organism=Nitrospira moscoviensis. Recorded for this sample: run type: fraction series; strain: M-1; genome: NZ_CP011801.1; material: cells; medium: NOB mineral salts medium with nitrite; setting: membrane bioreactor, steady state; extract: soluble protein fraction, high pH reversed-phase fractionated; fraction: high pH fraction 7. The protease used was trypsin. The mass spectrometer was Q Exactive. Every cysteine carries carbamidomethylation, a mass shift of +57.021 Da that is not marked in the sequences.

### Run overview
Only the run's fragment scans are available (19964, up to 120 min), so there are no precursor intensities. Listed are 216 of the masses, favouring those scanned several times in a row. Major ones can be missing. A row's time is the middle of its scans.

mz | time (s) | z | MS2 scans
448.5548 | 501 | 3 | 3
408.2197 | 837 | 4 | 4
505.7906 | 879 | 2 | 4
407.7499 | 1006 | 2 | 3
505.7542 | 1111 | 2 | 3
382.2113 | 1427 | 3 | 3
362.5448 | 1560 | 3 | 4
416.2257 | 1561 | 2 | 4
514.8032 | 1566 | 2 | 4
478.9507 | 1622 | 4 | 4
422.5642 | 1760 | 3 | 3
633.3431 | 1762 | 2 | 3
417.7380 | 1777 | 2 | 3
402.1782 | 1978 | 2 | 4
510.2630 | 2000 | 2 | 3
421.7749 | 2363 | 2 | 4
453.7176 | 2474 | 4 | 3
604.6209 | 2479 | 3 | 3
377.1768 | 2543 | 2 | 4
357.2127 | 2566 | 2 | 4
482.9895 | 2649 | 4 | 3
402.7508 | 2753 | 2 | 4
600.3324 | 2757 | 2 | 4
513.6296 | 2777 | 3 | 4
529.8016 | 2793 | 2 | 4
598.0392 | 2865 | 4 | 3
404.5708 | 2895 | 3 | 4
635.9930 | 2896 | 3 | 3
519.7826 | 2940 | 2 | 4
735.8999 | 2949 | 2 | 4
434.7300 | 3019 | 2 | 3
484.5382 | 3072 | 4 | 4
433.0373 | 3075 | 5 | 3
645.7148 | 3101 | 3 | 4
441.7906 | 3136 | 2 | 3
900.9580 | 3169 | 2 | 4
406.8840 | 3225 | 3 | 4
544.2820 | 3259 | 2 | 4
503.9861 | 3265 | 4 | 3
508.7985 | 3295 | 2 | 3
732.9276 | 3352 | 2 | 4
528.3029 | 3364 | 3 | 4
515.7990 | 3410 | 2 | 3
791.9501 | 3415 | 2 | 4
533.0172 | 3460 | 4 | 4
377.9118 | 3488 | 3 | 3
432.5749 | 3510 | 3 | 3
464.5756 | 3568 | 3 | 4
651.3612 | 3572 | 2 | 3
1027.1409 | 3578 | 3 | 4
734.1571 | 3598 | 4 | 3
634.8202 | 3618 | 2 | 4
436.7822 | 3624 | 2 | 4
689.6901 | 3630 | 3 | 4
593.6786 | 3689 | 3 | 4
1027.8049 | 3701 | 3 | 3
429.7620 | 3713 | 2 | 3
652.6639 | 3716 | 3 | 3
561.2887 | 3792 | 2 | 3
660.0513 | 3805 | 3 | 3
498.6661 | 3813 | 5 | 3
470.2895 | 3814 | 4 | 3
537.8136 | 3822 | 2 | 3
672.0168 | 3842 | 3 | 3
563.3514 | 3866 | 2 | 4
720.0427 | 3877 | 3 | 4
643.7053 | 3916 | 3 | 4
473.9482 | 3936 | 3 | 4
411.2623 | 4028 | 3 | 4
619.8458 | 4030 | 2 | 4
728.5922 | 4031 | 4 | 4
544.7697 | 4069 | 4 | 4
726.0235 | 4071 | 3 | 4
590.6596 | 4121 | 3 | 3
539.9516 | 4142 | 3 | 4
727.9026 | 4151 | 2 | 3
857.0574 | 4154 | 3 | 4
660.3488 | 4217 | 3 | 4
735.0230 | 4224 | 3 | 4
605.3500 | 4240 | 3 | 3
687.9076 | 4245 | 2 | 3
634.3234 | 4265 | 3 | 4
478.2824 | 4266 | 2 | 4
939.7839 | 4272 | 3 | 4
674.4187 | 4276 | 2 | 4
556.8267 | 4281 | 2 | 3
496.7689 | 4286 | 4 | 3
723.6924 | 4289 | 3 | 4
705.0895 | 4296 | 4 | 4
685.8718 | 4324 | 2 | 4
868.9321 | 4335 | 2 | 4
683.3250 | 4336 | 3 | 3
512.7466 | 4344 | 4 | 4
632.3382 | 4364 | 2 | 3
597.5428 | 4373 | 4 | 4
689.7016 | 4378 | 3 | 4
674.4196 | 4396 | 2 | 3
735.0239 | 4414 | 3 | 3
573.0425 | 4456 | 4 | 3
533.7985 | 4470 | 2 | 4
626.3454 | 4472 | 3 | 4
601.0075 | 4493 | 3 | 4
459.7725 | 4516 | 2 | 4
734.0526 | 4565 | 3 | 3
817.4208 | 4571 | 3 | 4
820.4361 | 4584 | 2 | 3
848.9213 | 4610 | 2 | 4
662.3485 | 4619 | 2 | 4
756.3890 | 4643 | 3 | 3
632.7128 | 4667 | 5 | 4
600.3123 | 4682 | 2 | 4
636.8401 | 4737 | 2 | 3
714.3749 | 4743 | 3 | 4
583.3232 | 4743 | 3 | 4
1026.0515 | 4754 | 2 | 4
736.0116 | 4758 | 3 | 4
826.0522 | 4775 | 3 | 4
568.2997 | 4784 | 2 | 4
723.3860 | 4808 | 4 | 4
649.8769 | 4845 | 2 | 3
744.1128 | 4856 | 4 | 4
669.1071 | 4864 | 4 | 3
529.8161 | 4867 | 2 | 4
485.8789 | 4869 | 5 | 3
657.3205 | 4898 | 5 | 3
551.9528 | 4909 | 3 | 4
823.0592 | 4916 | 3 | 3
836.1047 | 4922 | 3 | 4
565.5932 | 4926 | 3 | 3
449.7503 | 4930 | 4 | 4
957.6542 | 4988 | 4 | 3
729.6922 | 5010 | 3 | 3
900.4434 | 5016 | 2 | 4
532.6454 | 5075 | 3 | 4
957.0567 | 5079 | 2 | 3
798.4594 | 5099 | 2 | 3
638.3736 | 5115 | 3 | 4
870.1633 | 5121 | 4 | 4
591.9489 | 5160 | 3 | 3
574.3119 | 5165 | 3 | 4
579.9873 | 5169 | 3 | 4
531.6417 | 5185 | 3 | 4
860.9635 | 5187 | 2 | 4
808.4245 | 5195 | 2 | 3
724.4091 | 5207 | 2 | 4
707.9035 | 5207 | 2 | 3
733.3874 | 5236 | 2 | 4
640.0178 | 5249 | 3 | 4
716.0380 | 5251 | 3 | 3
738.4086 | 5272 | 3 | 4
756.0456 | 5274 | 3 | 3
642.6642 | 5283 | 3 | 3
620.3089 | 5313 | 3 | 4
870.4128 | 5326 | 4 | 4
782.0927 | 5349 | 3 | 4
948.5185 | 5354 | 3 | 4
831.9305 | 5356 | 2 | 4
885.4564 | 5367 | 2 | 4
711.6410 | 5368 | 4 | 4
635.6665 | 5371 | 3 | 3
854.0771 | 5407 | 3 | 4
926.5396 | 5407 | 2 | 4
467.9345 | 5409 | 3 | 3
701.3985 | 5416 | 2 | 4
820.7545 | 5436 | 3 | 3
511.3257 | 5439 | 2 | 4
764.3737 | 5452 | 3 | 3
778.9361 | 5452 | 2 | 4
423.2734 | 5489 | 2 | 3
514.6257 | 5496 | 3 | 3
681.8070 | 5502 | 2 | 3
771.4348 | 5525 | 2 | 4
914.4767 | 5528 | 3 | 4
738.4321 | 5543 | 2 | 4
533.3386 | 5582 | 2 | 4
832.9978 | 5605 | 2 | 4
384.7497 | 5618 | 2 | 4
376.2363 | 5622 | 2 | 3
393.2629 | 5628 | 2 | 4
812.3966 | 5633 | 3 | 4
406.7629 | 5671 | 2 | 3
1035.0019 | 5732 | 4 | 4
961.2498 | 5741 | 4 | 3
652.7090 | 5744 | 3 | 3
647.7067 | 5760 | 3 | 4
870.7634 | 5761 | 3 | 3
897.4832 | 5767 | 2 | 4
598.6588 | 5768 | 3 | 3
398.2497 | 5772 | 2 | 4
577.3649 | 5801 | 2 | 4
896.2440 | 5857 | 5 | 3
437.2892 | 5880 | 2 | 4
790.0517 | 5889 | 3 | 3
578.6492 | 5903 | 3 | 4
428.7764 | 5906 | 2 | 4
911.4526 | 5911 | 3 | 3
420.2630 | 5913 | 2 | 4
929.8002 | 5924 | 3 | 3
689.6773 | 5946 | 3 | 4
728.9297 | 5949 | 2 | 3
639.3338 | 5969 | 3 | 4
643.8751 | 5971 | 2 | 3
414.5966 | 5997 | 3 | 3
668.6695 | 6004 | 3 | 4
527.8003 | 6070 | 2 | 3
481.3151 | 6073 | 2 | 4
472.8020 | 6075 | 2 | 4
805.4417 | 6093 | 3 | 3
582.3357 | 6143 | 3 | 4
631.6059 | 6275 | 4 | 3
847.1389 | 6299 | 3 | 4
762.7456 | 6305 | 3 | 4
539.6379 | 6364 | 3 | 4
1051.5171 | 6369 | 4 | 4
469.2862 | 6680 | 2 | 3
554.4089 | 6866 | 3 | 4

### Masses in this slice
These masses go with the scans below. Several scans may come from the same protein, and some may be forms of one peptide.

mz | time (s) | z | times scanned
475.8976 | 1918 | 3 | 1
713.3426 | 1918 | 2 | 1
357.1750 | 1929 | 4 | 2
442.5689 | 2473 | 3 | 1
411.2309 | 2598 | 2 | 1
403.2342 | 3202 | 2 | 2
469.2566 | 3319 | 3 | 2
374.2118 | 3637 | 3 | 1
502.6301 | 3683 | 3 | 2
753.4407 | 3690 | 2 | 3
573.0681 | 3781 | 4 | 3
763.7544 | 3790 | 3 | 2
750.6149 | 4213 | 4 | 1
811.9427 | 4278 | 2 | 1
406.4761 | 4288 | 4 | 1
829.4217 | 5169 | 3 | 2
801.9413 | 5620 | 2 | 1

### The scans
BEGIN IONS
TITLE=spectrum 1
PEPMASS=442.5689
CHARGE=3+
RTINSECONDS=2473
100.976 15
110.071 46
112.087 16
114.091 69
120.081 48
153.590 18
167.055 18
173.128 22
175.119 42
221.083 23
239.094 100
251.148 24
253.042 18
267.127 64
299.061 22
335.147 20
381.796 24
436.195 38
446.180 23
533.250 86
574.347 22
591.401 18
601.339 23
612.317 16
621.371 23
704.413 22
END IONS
Peak identities:
m/z 175.119: y1+
m/z 335.147: y2+
m/z 436.195: y3+
m/z 533.250: y4+
m/z 267.127: y4++
m/z 621.371: b6+
m/z 704.413: b7-H2O+
m/z 110.071: imm(H)
m/z 112.087: imm(R-NH3)
Match: GLLHSLTAPTCR
Match confidence: 90%

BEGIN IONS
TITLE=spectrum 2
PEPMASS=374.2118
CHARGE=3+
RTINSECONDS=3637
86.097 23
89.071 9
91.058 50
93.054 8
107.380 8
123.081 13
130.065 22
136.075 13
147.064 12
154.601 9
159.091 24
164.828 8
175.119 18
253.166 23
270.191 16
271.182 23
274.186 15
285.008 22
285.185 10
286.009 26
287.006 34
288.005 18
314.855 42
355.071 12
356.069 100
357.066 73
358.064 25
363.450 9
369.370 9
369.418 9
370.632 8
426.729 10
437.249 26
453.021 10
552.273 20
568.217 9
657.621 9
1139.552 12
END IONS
Peak identities:
m/z 175.119: y1+
m/z 274.186: y2+
m/z 437.249: y3+
m/z 552.273: y4+
m/z 270.191: b2+
m/z 253.166: b2-NH3+
m/z 86.097: imm(L/I)
m/z 136.075: imm(Y)
m/z 159.091: imm(W)
Match: LRIWDYVR
Match confidence: 99%

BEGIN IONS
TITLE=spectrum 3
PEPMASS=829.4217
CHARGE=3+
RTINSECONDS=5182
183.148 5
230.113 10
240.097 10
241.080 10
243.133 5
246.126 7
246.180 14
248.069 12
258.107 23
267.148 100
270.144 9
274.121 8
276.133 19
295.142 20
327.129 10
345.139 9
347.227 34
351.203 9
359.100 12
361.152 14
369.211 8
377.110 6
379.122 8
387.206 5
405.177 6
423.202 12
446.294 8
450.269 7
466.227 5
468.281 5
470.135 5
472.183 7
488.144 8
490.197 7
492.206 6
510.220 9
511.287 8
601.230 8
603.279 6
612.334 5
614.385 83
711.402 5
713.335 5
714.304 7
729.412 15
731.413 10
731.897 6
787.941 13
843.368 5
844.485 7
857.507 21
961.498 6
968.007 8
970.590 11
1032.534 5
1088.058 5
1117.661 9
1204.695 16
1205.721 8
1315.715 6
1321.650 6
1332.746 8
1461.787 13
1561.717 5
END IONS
Peak identities:
m/z 246.180: y2+
m/z 347.227: y3+
m/z 446.294: y4+
m/z 614.385: y6+
m/z 729.412: y7+
m/z 857.507: y8+
m/z 970.590: y9+
m/z 1117.661: y10+
m/z 1204.695: y11+
m/z 1332.746: y12+
m/z 1461.787: y13+
m/z 787.941: y14++
m/z 844.485: y15++
m/z 968.007: y17++
m/z 1032.534: y18++
m/z 295.142: b2+
m/z 423.202: b3+
m/z 711.402: y7-H2O+
m/z 1315.715: y12-NH3+
m/z 1088.058: y19-NH3++
m/z 267.148: a2+
m/z 230.113: int QE-CO
m/z 240.097: int QE-H2O
m/z 243.133: int LE
m/z 246.126: int CL-CO
m/z 248.069: int SC
m/z 258.107: int QE
m/z 274.121: int CL
m/z 276.133: int FQ
m/z 327.129: int QES-H2O
m/z 345.139: int QES
m/z 359.100: int ESC-H2O
m/z 361.152: int SCL
m/z 369.211: int PAVT
m/z 377.110: int ESC
m/z 387.206: int CLL
m/z 405.177: int FQE
m/z 468.281: int PAVTV
m/z 490.197: int ESCL
m/z 492.206: int FQES
Match: FFQESCLLEQSFIKDPAVTVK
Match confidence: 99%

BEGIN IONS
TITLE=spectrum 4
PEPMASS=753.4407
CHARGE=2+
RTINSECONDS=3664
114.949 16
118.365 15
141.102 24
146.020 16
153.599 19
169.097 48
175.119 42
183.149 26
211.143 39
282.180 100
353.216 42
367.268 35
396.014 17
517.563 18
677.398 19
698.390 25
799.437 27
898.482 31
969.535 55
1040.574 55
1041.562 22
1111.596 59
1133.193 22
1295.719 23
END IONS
Peak identities:
m/z 175.119: y1+
m/z 698.390: y6+
m/z 799.437: y7+
m/z 969.535: y9+
m/z 1040.574: y10+
m/z 1111.596: y11+
m/z 1295.719: y13+
m/z 211.143: b2+
m/z 282.180: b3+
m/z 183.149: a2+
m/z 141.102: int PA-CO
m/z 169.097: int PA
m/z 353.216: int PALA
Match: IPALAAAVTNQPAIR
Match confidence: 99%

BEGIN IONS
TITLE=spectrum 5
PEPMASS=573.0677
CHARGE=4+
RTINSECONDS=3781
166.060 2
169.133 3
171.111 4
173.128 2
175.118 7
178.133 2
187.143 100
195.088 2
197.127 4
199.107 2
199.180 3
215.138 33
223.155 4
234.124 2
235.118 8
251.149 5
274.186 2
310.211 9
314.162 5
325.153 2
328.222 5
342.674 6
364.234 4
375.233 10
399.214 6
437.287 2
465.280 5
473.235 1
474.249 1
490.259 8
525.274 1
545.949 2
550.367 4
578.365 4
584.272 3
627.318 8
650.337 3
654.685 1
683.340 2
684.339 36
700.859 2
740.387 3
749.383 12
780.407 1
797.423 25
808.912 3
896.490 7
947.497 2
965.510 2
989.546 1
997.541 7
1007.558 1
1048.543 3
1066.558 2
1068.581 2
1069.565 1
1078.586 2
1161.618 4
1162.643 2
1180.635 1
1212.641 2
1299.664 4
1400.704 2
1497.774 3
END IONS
Peak identities:
m/z 175.118: y1+
m/z 274.186: y2+
m/z 375.233: y3+
m/z 490.259: y4+
m/z 627.318: y5+
m/z 314.162: y5++
m/z 684.339: y6+
m/z 342.674: y6++
m/z 797.423: y7+
m/z 399.214: y7++
m/z 896.490: y8+
m/z 997.541: y9+
m/z 1068.581: y10+
m/z 1299.664: y13+
m/z 650.337: y13++
m/z 1400.704: y14+
m/z 700.859: y14++
m/z 1497.774: y15+
m/z 749.383: y15++
m/z 654.685: y19+++
m/z 215.138: b2+
m/z 328.222: b3+
m/z 473.235: y4-NH3+
m/z 808.912: y16-H2O++
m/z 197.127: b2-H2O+
m/z 310.211: b3-H2O+
m/z 187.143: a2+
m/z 171.111: int LG
m/z 195.088: int GH
m/z 199.107: int PT
m/z 223.155: int LH-CO
m/z 235.118: int HP
m/z 251.149: int LH
m/z 364.234: int LLH
m/z 465.280: int TLLH
Match: TLITLLHPTSGSATVLGHDTVR
Match confidence: 99%

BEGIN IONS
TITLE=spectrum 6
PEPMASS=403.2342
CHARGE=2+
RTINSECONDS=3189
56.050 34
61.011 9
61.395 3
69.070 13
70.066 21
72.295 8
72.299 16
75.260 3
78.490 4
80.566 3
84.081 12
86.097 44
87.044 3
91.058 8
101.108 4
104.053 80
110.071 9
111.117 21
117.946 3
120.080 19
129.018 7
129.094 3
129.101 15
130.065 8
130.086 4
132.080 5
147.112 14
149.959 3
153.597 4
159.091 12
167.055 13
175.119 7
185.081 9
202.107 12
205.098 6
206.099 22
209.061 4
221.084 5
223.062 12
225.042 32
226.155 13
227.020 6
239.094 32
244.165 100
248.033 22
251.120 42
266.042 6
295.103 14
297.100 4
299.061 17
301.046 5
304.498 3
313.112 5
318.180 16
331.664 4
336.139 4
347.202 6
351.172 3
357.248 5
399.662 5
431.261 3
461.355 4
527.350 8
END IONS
Peak identities:
m/z 147.112: y1+
m/z 244.165: y2+
m/z 357.248: y3+
m/z 527.350: y5+
m/z 336.139: b3+
m/z 129.101: y1-H2O+
m/z 130.086: y1-NH3+
m/z 226.155: y2-H2O+
m/z 251.120: a2+
m/z 205.098: int FG
m/z 318.180: int FGL
m/z 431.261: int FGLI
m/z 70.066: imm(P)
m/z 84.081: imm(K-NH3)
m/z 86.097: imm(L/I)
m/z 101.108: imm(K)
m/z 104.053: imm(M)
m/z 120.080: imm(F)
Match: MFGLIPK
Match confidence: 98%

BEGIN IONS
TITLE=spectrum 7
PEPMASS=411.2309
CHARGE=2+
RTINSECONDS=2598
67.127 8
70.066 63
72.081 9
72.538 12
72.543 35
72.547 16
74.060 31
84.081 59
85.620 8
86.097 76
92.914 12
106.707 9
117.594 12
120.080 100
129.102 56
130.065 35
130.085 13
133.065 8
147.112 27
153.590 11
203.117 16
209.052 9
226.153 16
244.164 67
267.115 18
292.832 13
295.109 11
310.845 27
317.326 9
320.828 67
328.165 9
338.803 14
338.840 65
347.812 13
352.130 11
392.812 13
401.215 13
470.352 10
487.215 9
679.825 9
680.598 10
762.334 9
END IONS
Relative to scan 6, the neutral mass is about 15.99 Da heavier. Shared peaks include that scan's y1+ and y2+. Shifted by that mass: scan 6's b3+ to 352.130.
Peak identities:
m/z 147.112: y1+
m/z 244.164: y2+
m/z 295.109: b2+
m/z 352.130: b3+
m/z 129.102: y1-H2O+
m/z 130.085: y1-NH3+
m/z 226.153: y2-H2O+
m/z 267.115: a2+
m/z 70.066: imm(P)
m/z 84.081: imm(K-NH3)
m/z 86.097: imm(L/I)
m/z 120.080: imm(F)
Match: M(+15.99)FGLIPK
Match confidence: 98%

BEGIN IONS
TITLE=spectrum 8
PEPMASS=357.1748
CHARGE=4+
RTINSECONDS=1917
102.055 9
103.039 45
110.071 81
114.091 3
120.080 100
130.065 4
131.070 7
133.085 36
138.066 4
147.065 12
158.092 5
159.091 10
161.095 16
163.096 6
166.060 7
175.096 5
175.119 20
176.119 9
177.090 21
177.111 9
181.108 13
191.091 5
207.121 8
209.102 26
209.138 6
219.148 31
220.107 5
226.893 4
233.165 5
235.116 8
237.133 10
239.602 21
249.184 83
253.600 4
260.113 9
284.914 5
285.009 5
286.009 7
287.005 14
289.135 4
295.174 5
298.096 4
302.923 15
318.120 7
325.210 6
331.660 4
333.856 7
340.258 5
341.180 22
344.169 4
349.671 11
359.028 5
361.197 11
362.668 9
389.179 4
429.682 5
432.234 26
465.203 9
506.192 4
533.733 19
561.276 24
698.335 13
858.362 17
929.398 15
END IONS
Peak identities:
m/z 175.119: y1+
m/z 361.197: y2+
m/z 432.234: y3+
m/z 561.276: y4+
m/z 698.335: y5+
m/z 349.671: y5++
m/z 858.362: y6+
m/z 429.682: y6++
m/z 929.398: y7+
m/z 465.203: y7++
m/z 533.733: y8++
m/z 389.179: y9+++
m/z 158.092: y1-NH3+
m/z 344.169: y2-NH3+
m/z 233.165: a2+
m/z 181.108: int HA-CO
m/z 209.102: int HA
m/z 209.138: int VH-CO
m/z 237.133: int VH
m/z 298.096: int CH
m/z 506.192: int HACH
m/z 102.055: imm(E)
m/z 110.071: imm(H)
m/z 120.080: imm(F)
m/z 159.091: imm(W)
Match: IFVHACHEAWR
Match confidence: 99%

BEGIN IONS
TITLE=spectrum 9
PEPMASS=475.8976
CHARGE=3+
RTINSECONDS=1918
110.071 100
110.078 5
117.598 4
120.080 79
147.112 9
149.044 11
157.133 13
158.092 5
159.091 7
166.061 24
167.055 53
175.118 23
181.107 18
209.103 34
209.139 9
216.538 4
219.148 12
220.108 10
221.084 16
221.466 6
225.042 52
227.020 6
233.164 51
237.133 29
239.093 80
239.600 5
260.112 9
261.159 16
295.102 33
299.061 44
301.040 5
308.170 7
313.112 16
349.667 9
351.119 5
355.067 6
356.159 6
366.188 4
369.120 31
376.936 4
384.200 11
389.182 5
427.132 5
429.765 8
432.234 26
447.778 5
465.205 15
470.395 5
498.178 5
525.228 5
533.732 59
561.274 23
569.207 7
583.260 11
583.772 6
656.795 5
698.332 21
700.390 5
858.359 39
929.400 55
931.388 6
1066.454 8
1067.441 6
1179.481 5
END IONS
Same neutral mass as scan 8, in a different charge state and at about the same time. Recurring here: scan 8's y4+, y5+, y5++, y6+, y7+, y7++, y8++ and y9+++.
Peak identities:
m/z 175.118: y1+
m/z 432.234: y3+
m/z 561.274: y4+
m/z 698.332: y5+
m/z 349.667: y5++
m/z 858.359: y6+
m/z 929.400: y7+
m/z 465.205: y7++
m/z 1066.454: y8+
m/z 533.732: y8++
m/z 356.159: y8+++
m/z 583.260: y9++
m/z 389.182: y9+++
m/z 656.795: y10++
m/z 261.159: b2+
m/z 158.092: y1-NH3+
m/z 233.164: a2+
m/z 181.107: int HA-CO
m/z 209.103: int HA
m/z 209.139: int VH-CO
m/z 237.133: int VH
m/z 308.170: int VHA
m/z 384.200: int FVH
m/z 110.071: imm(H)
m/z 120.080: imm(F)
m/z 159.091: imm(W)
Match: IFVHACHEAWR
Match confidence: 99%

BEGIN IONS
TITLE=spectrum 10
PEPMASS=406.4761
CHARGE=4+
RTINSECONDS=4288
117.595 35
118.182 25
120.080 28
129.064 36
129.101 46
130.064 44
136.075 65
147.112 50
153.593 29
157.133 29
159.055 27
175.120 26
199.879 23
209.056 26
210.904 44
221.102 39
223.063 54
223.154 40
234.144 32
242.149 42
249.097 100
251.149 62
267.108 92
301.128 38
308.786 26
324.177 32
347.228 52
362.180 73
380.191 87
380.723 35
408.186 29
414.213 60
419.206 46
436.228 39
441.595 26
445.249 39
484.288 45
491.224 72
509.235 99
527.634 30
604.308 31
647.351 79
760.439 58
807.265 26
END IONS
Peak identities:
m/z 147.112: y1+
m/z 234.144: y2+
m/z 347.228: y3+
m/z 484.288: y4+
m/z 647.351: y5+
m/z 324.177: y5++
m/z 760.439: y6+
m/z 380.723: y6++
m/z 267.108: b2+
m/z 380.191: b3+
m/z 509.235: b4+
m/z 129.101: y1-H2O+
m/z 249.097: b2-H2O+
m/z 362.180: b3-H2O+
m/z 491.224: b4-H2O+
m/z 604.308: b5-H2O+
m/z 129.064: int GA
m/z 223.154: int HL-CO
m/z 242.149: int LGA
m/z 251.149: int HL
m/z 301.128: int YH
m/z 414.213: int LYH
m/z 136.075: imm(Y)
Match: EHLELLGALYHLSK
Match confidence: 99%

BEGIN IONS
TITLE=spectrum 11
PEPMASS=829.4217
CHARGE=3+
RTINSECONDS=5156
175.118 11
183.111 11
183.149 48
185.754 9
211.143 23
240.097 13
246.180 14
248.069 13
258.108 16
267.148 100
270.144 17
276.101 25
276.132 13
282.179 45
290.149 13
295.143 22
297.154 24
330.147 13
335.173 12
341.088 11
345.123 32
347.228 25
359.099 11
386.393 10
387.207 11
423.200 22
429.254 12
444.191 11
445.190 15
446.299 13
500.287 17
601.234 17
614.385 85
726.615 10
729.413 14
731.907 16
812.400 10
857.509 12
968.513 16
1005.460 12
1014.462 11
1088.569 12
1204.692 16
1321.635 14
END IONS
The same precursor as scan 3 and at about the same time. Recurring here: scan 3's b3+, y2+, y3+, y4+, y6+, y7+, y8+ and y11+.
Peak identities:
m/z 246.180: y2+
m/z 347.228: y3+
m/z 446.299: y4+
m/z 614.385: y6+
m/z 729.413: y7+
m/z 857.509: y8+
m/z 429.254: y8++
m/z 1204.692: y11+
m/z 295.143: b2+
m/z 423.200: b3+
m/z 267.148: a2+
m/z 387.207: int CLL
Match: FFQESCLLEQSFIKDPAVTVK
Match confidence: 90%

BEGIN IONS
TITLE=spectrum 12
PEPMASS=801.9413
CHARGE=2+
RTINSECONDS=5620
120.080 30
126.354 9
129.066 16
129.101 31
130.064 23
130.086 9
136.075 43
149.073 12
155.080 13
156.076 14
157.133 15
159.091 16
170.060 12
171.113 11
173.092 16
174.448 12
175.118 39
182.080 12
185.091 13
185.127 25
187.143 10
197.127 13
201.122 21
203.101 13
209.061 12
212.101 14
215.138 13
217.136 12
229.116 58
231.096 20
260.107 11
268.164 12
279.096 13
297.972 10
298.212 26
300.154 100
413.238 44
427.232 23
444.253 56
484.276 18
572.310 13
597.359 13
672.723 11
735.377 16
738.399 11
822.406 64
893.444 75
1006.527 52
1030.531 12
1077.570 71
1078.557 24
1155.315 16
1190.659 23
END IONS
Peak identities:
m/z 175.118: y1+
m/z 444.253: y4+
m/z 572.310: y5+
m/z 735.377: y6+
m/z 822.406: y7+
m/z 893.444: y8+
m/z 1006.527: y9+
m/z 1077.570: y10+
m/z 1190.659: y11+
m/z 229.116: b2+
m/z 300.154: b3+
m/z 413.238: b4+
m/z 597.359: b6+
m/z 427.232: y4-NH3+
m/z 201.122: a2+
m/z 155.080: int AT-H2O
m/z 157.133: int LA-CO
m/z 173.092: int AT
m/z 185.127: int LA
m/z 298.212: int LAL
m/z 136.075: imm(Y)
Match: DLALLALASYQPATR
Match confidence: 99%

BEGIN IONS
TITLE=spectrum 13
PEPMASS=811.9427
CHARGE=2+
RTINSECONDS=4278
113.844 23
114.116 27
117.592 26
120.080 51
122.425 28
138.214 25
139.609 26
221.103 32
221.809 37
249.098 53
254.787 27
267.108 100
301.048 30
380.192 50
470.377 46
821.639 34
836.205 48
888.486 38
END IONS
Peak identities:
m/z 888.486: y8+
m/z 267.108: b2+
m/z 380.192: b3+
m/z 249.098: b2-H2O+
Match: EHLELLGALYHLSK
Match confidence: 60%

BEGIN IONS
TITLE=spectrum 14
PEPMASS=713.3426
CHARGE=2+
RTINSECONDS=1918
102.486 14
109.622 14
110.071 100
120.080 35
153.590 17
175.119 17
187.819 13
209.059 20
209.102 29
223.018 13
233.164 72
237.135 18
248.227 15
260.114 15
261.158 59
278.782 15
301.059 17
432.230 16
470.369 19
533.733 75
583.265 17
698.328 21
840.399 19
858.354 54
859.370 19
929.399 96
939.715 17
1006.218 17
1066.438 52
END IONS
Same neutral mass as scan 9, at another charge and at about the same time. Recurring here: scan 9's y1+, y3+, y5+, y6+, y7+, y8+, y8++ and y9++.
Peak identities:
m/z 175.119: y1+
m/z 432.230: y3+
m/z 698.328: y5+
m/z 858.354: y6+
m/z 929.399: y7+
m/z 1066.438: y8+
m/z 533.733: y8++
m/z 583.265: y9++
m/z 261.158: b2+
m/z 233.164: a2+
m/z 209.102: int HA
m/z 237.135: int VH
m/z 110.071: imm(H)
m/z 120.080: imm(F)
Match: IFVHACHEAWR
Match confidence: 99%

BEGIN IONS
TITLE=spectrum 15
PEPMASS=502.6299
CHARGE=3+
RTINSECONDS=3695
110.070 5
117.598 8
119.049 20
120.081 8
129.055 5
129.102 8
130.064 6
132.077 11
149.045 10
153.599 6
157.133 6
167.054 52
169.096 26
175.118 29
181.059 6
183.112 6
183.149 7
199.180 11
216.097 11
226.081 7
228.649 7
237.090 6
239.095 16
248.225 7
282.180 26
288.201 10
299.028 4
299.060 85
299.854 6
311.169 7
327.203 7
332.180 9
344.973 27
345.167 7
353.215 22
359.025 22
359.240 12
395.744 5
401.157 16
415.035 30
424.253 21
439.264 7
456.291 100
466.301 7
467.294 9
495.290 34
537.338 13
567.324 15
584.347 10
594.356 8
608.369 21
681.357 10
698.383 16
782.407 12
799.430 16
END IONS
The same neutral mass as scan 4, in a different charge state. Recurring here: scan 4's b3+, y1+, y6+ and y7+.
Peak identities:
m/z 175.118: y1+
m/z 288.201: y2+
m/z 359.240: y3+
m/z 456.291: y4+
m/z 228.649: y4++
m/z 584.347: y5+
m/z 698.383: y6+
m/z 799.430: y7+
m/z 282.180: b3+
m/z 466.301: b5+
m/z 537.338: b6+
m/z 608.369: b7+
m/z 439.264: y4-NH3+
m/z 567.324: y5-NH3+
m/z 681.357: y6-NH3+
m/z 782.407: y7-NH3+
m/z 183.149: a2+
m/z 327.203: int ALAA
m/z 353.215: int PALA
m/z 424.253: int PALAA
m/z 495.290: int PALAAA
Match: IPALAAAVTNQPAIR
Match confidence: 99%

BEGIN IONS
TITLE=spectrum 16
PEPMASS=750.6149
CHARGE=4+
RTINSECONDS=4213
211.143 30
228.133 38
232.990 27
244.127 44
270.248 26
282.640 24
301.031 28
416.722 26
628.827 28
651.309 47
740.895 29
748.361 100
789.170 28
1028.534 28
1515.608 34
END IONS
Peak identities:
m/z 282.640: y4++
m/z 651.309: y5+
m/z 748.361: y6+
m/z 244.127: b3+
Match: VGSLPILFGEHHESHAASAFYPSPYER isolated at M+1
Match confidence: 60%

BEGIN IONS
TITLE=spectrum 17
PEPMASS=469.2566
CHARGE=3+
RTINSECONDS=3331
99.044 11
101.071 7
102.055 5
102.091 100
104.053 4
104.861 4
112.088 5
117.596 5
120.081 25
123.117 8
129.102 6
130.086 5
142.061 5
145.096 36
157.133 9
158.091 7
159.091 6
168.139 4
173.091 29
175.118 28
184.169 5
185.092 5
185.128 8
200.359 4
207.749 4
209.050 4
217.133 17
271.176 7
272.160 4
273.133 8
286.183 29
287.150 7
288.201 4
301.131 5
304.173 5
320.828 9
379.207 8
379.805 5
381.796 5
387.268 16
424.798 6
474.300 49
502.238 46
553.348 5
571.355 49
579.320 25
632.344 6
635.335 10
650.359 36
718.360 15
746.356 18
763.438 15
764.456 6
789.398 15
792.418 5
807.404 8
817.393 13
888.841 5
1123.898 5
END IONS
Peak identities:
m/z 175.118: y1+
m/z 288.201: y2+
m/z 387.268: y3+
m/z 474.300: y4+
m/z 571.355: y5+
m/z 286.183: y5++
m/z 158.091: y1-NH3+
m/z 271.176: y2-NH3+
m/z 553.348: y5-H2O+
m/z 502.238: b4-H2O+
m/z 746.356: b6-H2O+
m/z 817.393: b7-H2O+
m/z 102.055: a1+
m/z 112.088: imm(R-NH3)
m/z 120.081: imm(F)
Match: ESFRPFAPSVLR
Match confidence: 90%
Apparently also in the isolation window: TAIASIFGR, 2+, precursor 468.27. Ions: b2+ 173.091, y3+ 379.207, y5+ 579.320, y6+ 650.359, y7+ 763.438

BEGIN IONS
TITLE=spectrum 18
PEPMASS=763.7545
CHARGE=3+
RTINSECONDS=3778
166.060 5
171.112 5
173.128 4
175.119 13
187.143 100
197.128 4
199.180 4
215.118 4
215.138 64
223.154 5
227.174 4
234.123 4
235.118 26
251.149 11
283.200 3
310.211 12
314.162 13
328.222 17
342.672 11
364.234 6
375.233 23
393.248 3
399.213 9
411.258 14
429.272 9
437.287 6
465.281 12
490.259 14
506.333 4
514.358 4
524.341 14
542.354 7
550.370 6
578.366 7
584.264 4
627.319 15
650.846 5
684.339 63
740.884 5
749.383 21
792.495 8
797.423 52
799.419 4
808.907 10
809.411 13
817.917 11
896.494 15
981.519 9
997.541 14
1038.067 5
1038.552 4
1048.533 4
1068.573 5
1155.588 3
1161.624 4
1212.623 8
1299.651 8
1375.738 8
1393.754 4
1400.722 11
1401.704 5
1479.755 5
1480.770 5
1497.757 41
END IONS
The same neutral mass as scan 5, in a different charge state and at about the same time. Shared peaks include scan 5's y7++, y8+, y9+, y10+, y13+, y14+, y15+ and y15++.
Peak identities:
m/z 175.119: y1+
m/z 375.233: y3+
m/z 490.259: y4+
m/z 627.319: y5+
m/z 314.162: y5++
m/z 684.339: y6+
m/z 342.672: y6++
m/z 797.423: y7+
m/z 399.213: y7++
m/z 896.494: y8+
m/z 997.541: y9+
m/z 1068.573: y10+
m/z 1212.623: y12+
m/z 1299.651: y13+
m/z 1400.722: y14+
m/z 1497.757: y15+
m/z 749.383: y15++
m/z 817.917: y16++
m/z 981.519: y19++
m/z 1038.067: y20++
m/z 215.138: b2+
m/z 328.222: b3+
m/z 429.272: b4+
m/z 542.354: b5+
m/z 792.495: b7+
m/z 1393.754: b14+
m/z 1479.755: y15-H2O+
m/z 808.907: y16-H2O++
m/z 197.128: b2-H2O+
m/z 310.211: b3-H2O+
m/z 411.258: b4-H2O+
m/z 524.341: b5-H2O+
m/z 1375.738: b14-H2O+
m/z 187.143: a2+
m/z 514.358: a5+
m/z 171.112: int LG
m/z 199.180: int LI-CO
m/z 223.154: int LH-CO
m/z 227.174: int LI
m/z 235.118: int HP
m/z 251.149: int LH
m/z 364.234: int LLH
m/z 465.281: int TLLH
m/z 809.411: y16-H2O++ isotope
m/z 1480.770: y15-H2O+ isotope
Match: TLITLLHPTSGSATVLGHDTVR
Match confidence: 99%

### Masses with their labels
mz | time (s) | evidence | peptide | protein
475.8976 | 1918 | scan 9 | IFVHACHEAWR | Putative CRISPR-associated protein Cas8a1/Csx13 (A0A0K2GAE4)
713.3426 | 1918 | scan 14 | IFVHACHEAWR | Putative CRISPR-associated protein Cas8a1/Csx13 (A0A0K2GAE4)
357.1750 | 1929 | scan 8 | IFVHACHEAWR | Putative CRISPR-associated protein Cas8a1/Csx13 (A0A0K2GAE4)
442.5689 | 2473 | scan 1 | GLLHSLTAPTCR | Putative CRISPR-associated protein Cas8a1/Csx13 (A0A0K2GAE4)
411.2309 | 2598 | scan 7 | M(+15.99)FGLIPK | Phosphate transport regulator (A0A0K2G864)
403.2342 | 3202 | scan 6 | MFGLIPK | Phosphate transport regulator (A0A0K2G864)
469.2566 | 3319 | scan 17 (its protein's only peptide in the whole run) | ESFRPFAPSVLR | Carbamoyltransferase (A0A0K2G849) (rests on one peptide)
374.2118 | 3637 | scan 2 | LRIWDYVR | drrA
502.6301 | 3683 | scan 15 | IPALAAAVTNQPAIR | drrA
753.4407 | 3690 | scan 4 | IPALAAAVTNQPAIR | drrA
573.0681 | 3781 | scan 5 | TLITLLHPTSGSATVLGHDTVR | drrA
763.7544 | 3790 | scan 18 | TLITLLHPTSGSATVLGHDTVR | drrA
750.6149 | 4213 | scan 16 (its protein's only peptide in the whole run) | VGSLPILFGEHHESHAASAFYPSPYER isolated at M+1 (uncertain) | Carbamoyltransferase (A0A0K2G849), if the peptide is right (rests on one peptide)
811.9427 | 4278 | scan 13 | EHLELLGALYHLSK (uncertain) | drrA, if the peptide is right
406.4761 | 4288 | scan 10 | EHLELLGALYHLSK | drrA
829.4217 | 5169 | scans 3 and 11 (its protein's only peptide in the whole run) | FFQESCLLEQSFIKDPAVTVK | tsf (rests on one peptide)
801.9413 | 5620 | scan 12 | DLALLALASYQPATR | Putative CRISPR-associated protein Cas8a1/Csx13 (A0A0K2GAE4)

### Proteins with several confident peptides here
- Scans 1, 8, 9, 12 and 14: 3 peptides of Putative CRISPR-associated protein Cas8a1/Csx13 (NITMOv2_1505, A0A0K2GAE4). These scans cover residues 254-265, 379-389 and 469-483 of its 503 residues.
- Scans 2, 4, 5, 10, 15 and 18: 4 peptides of Daunorubicin/doxorubicin resistance ATP-binding protein DrrA (drrA, A0A0K2G7I3). These scans cover residues 51-72, 98-111, 174-181 and 243-257 of its 322 residues. Scan 13 may belong here too.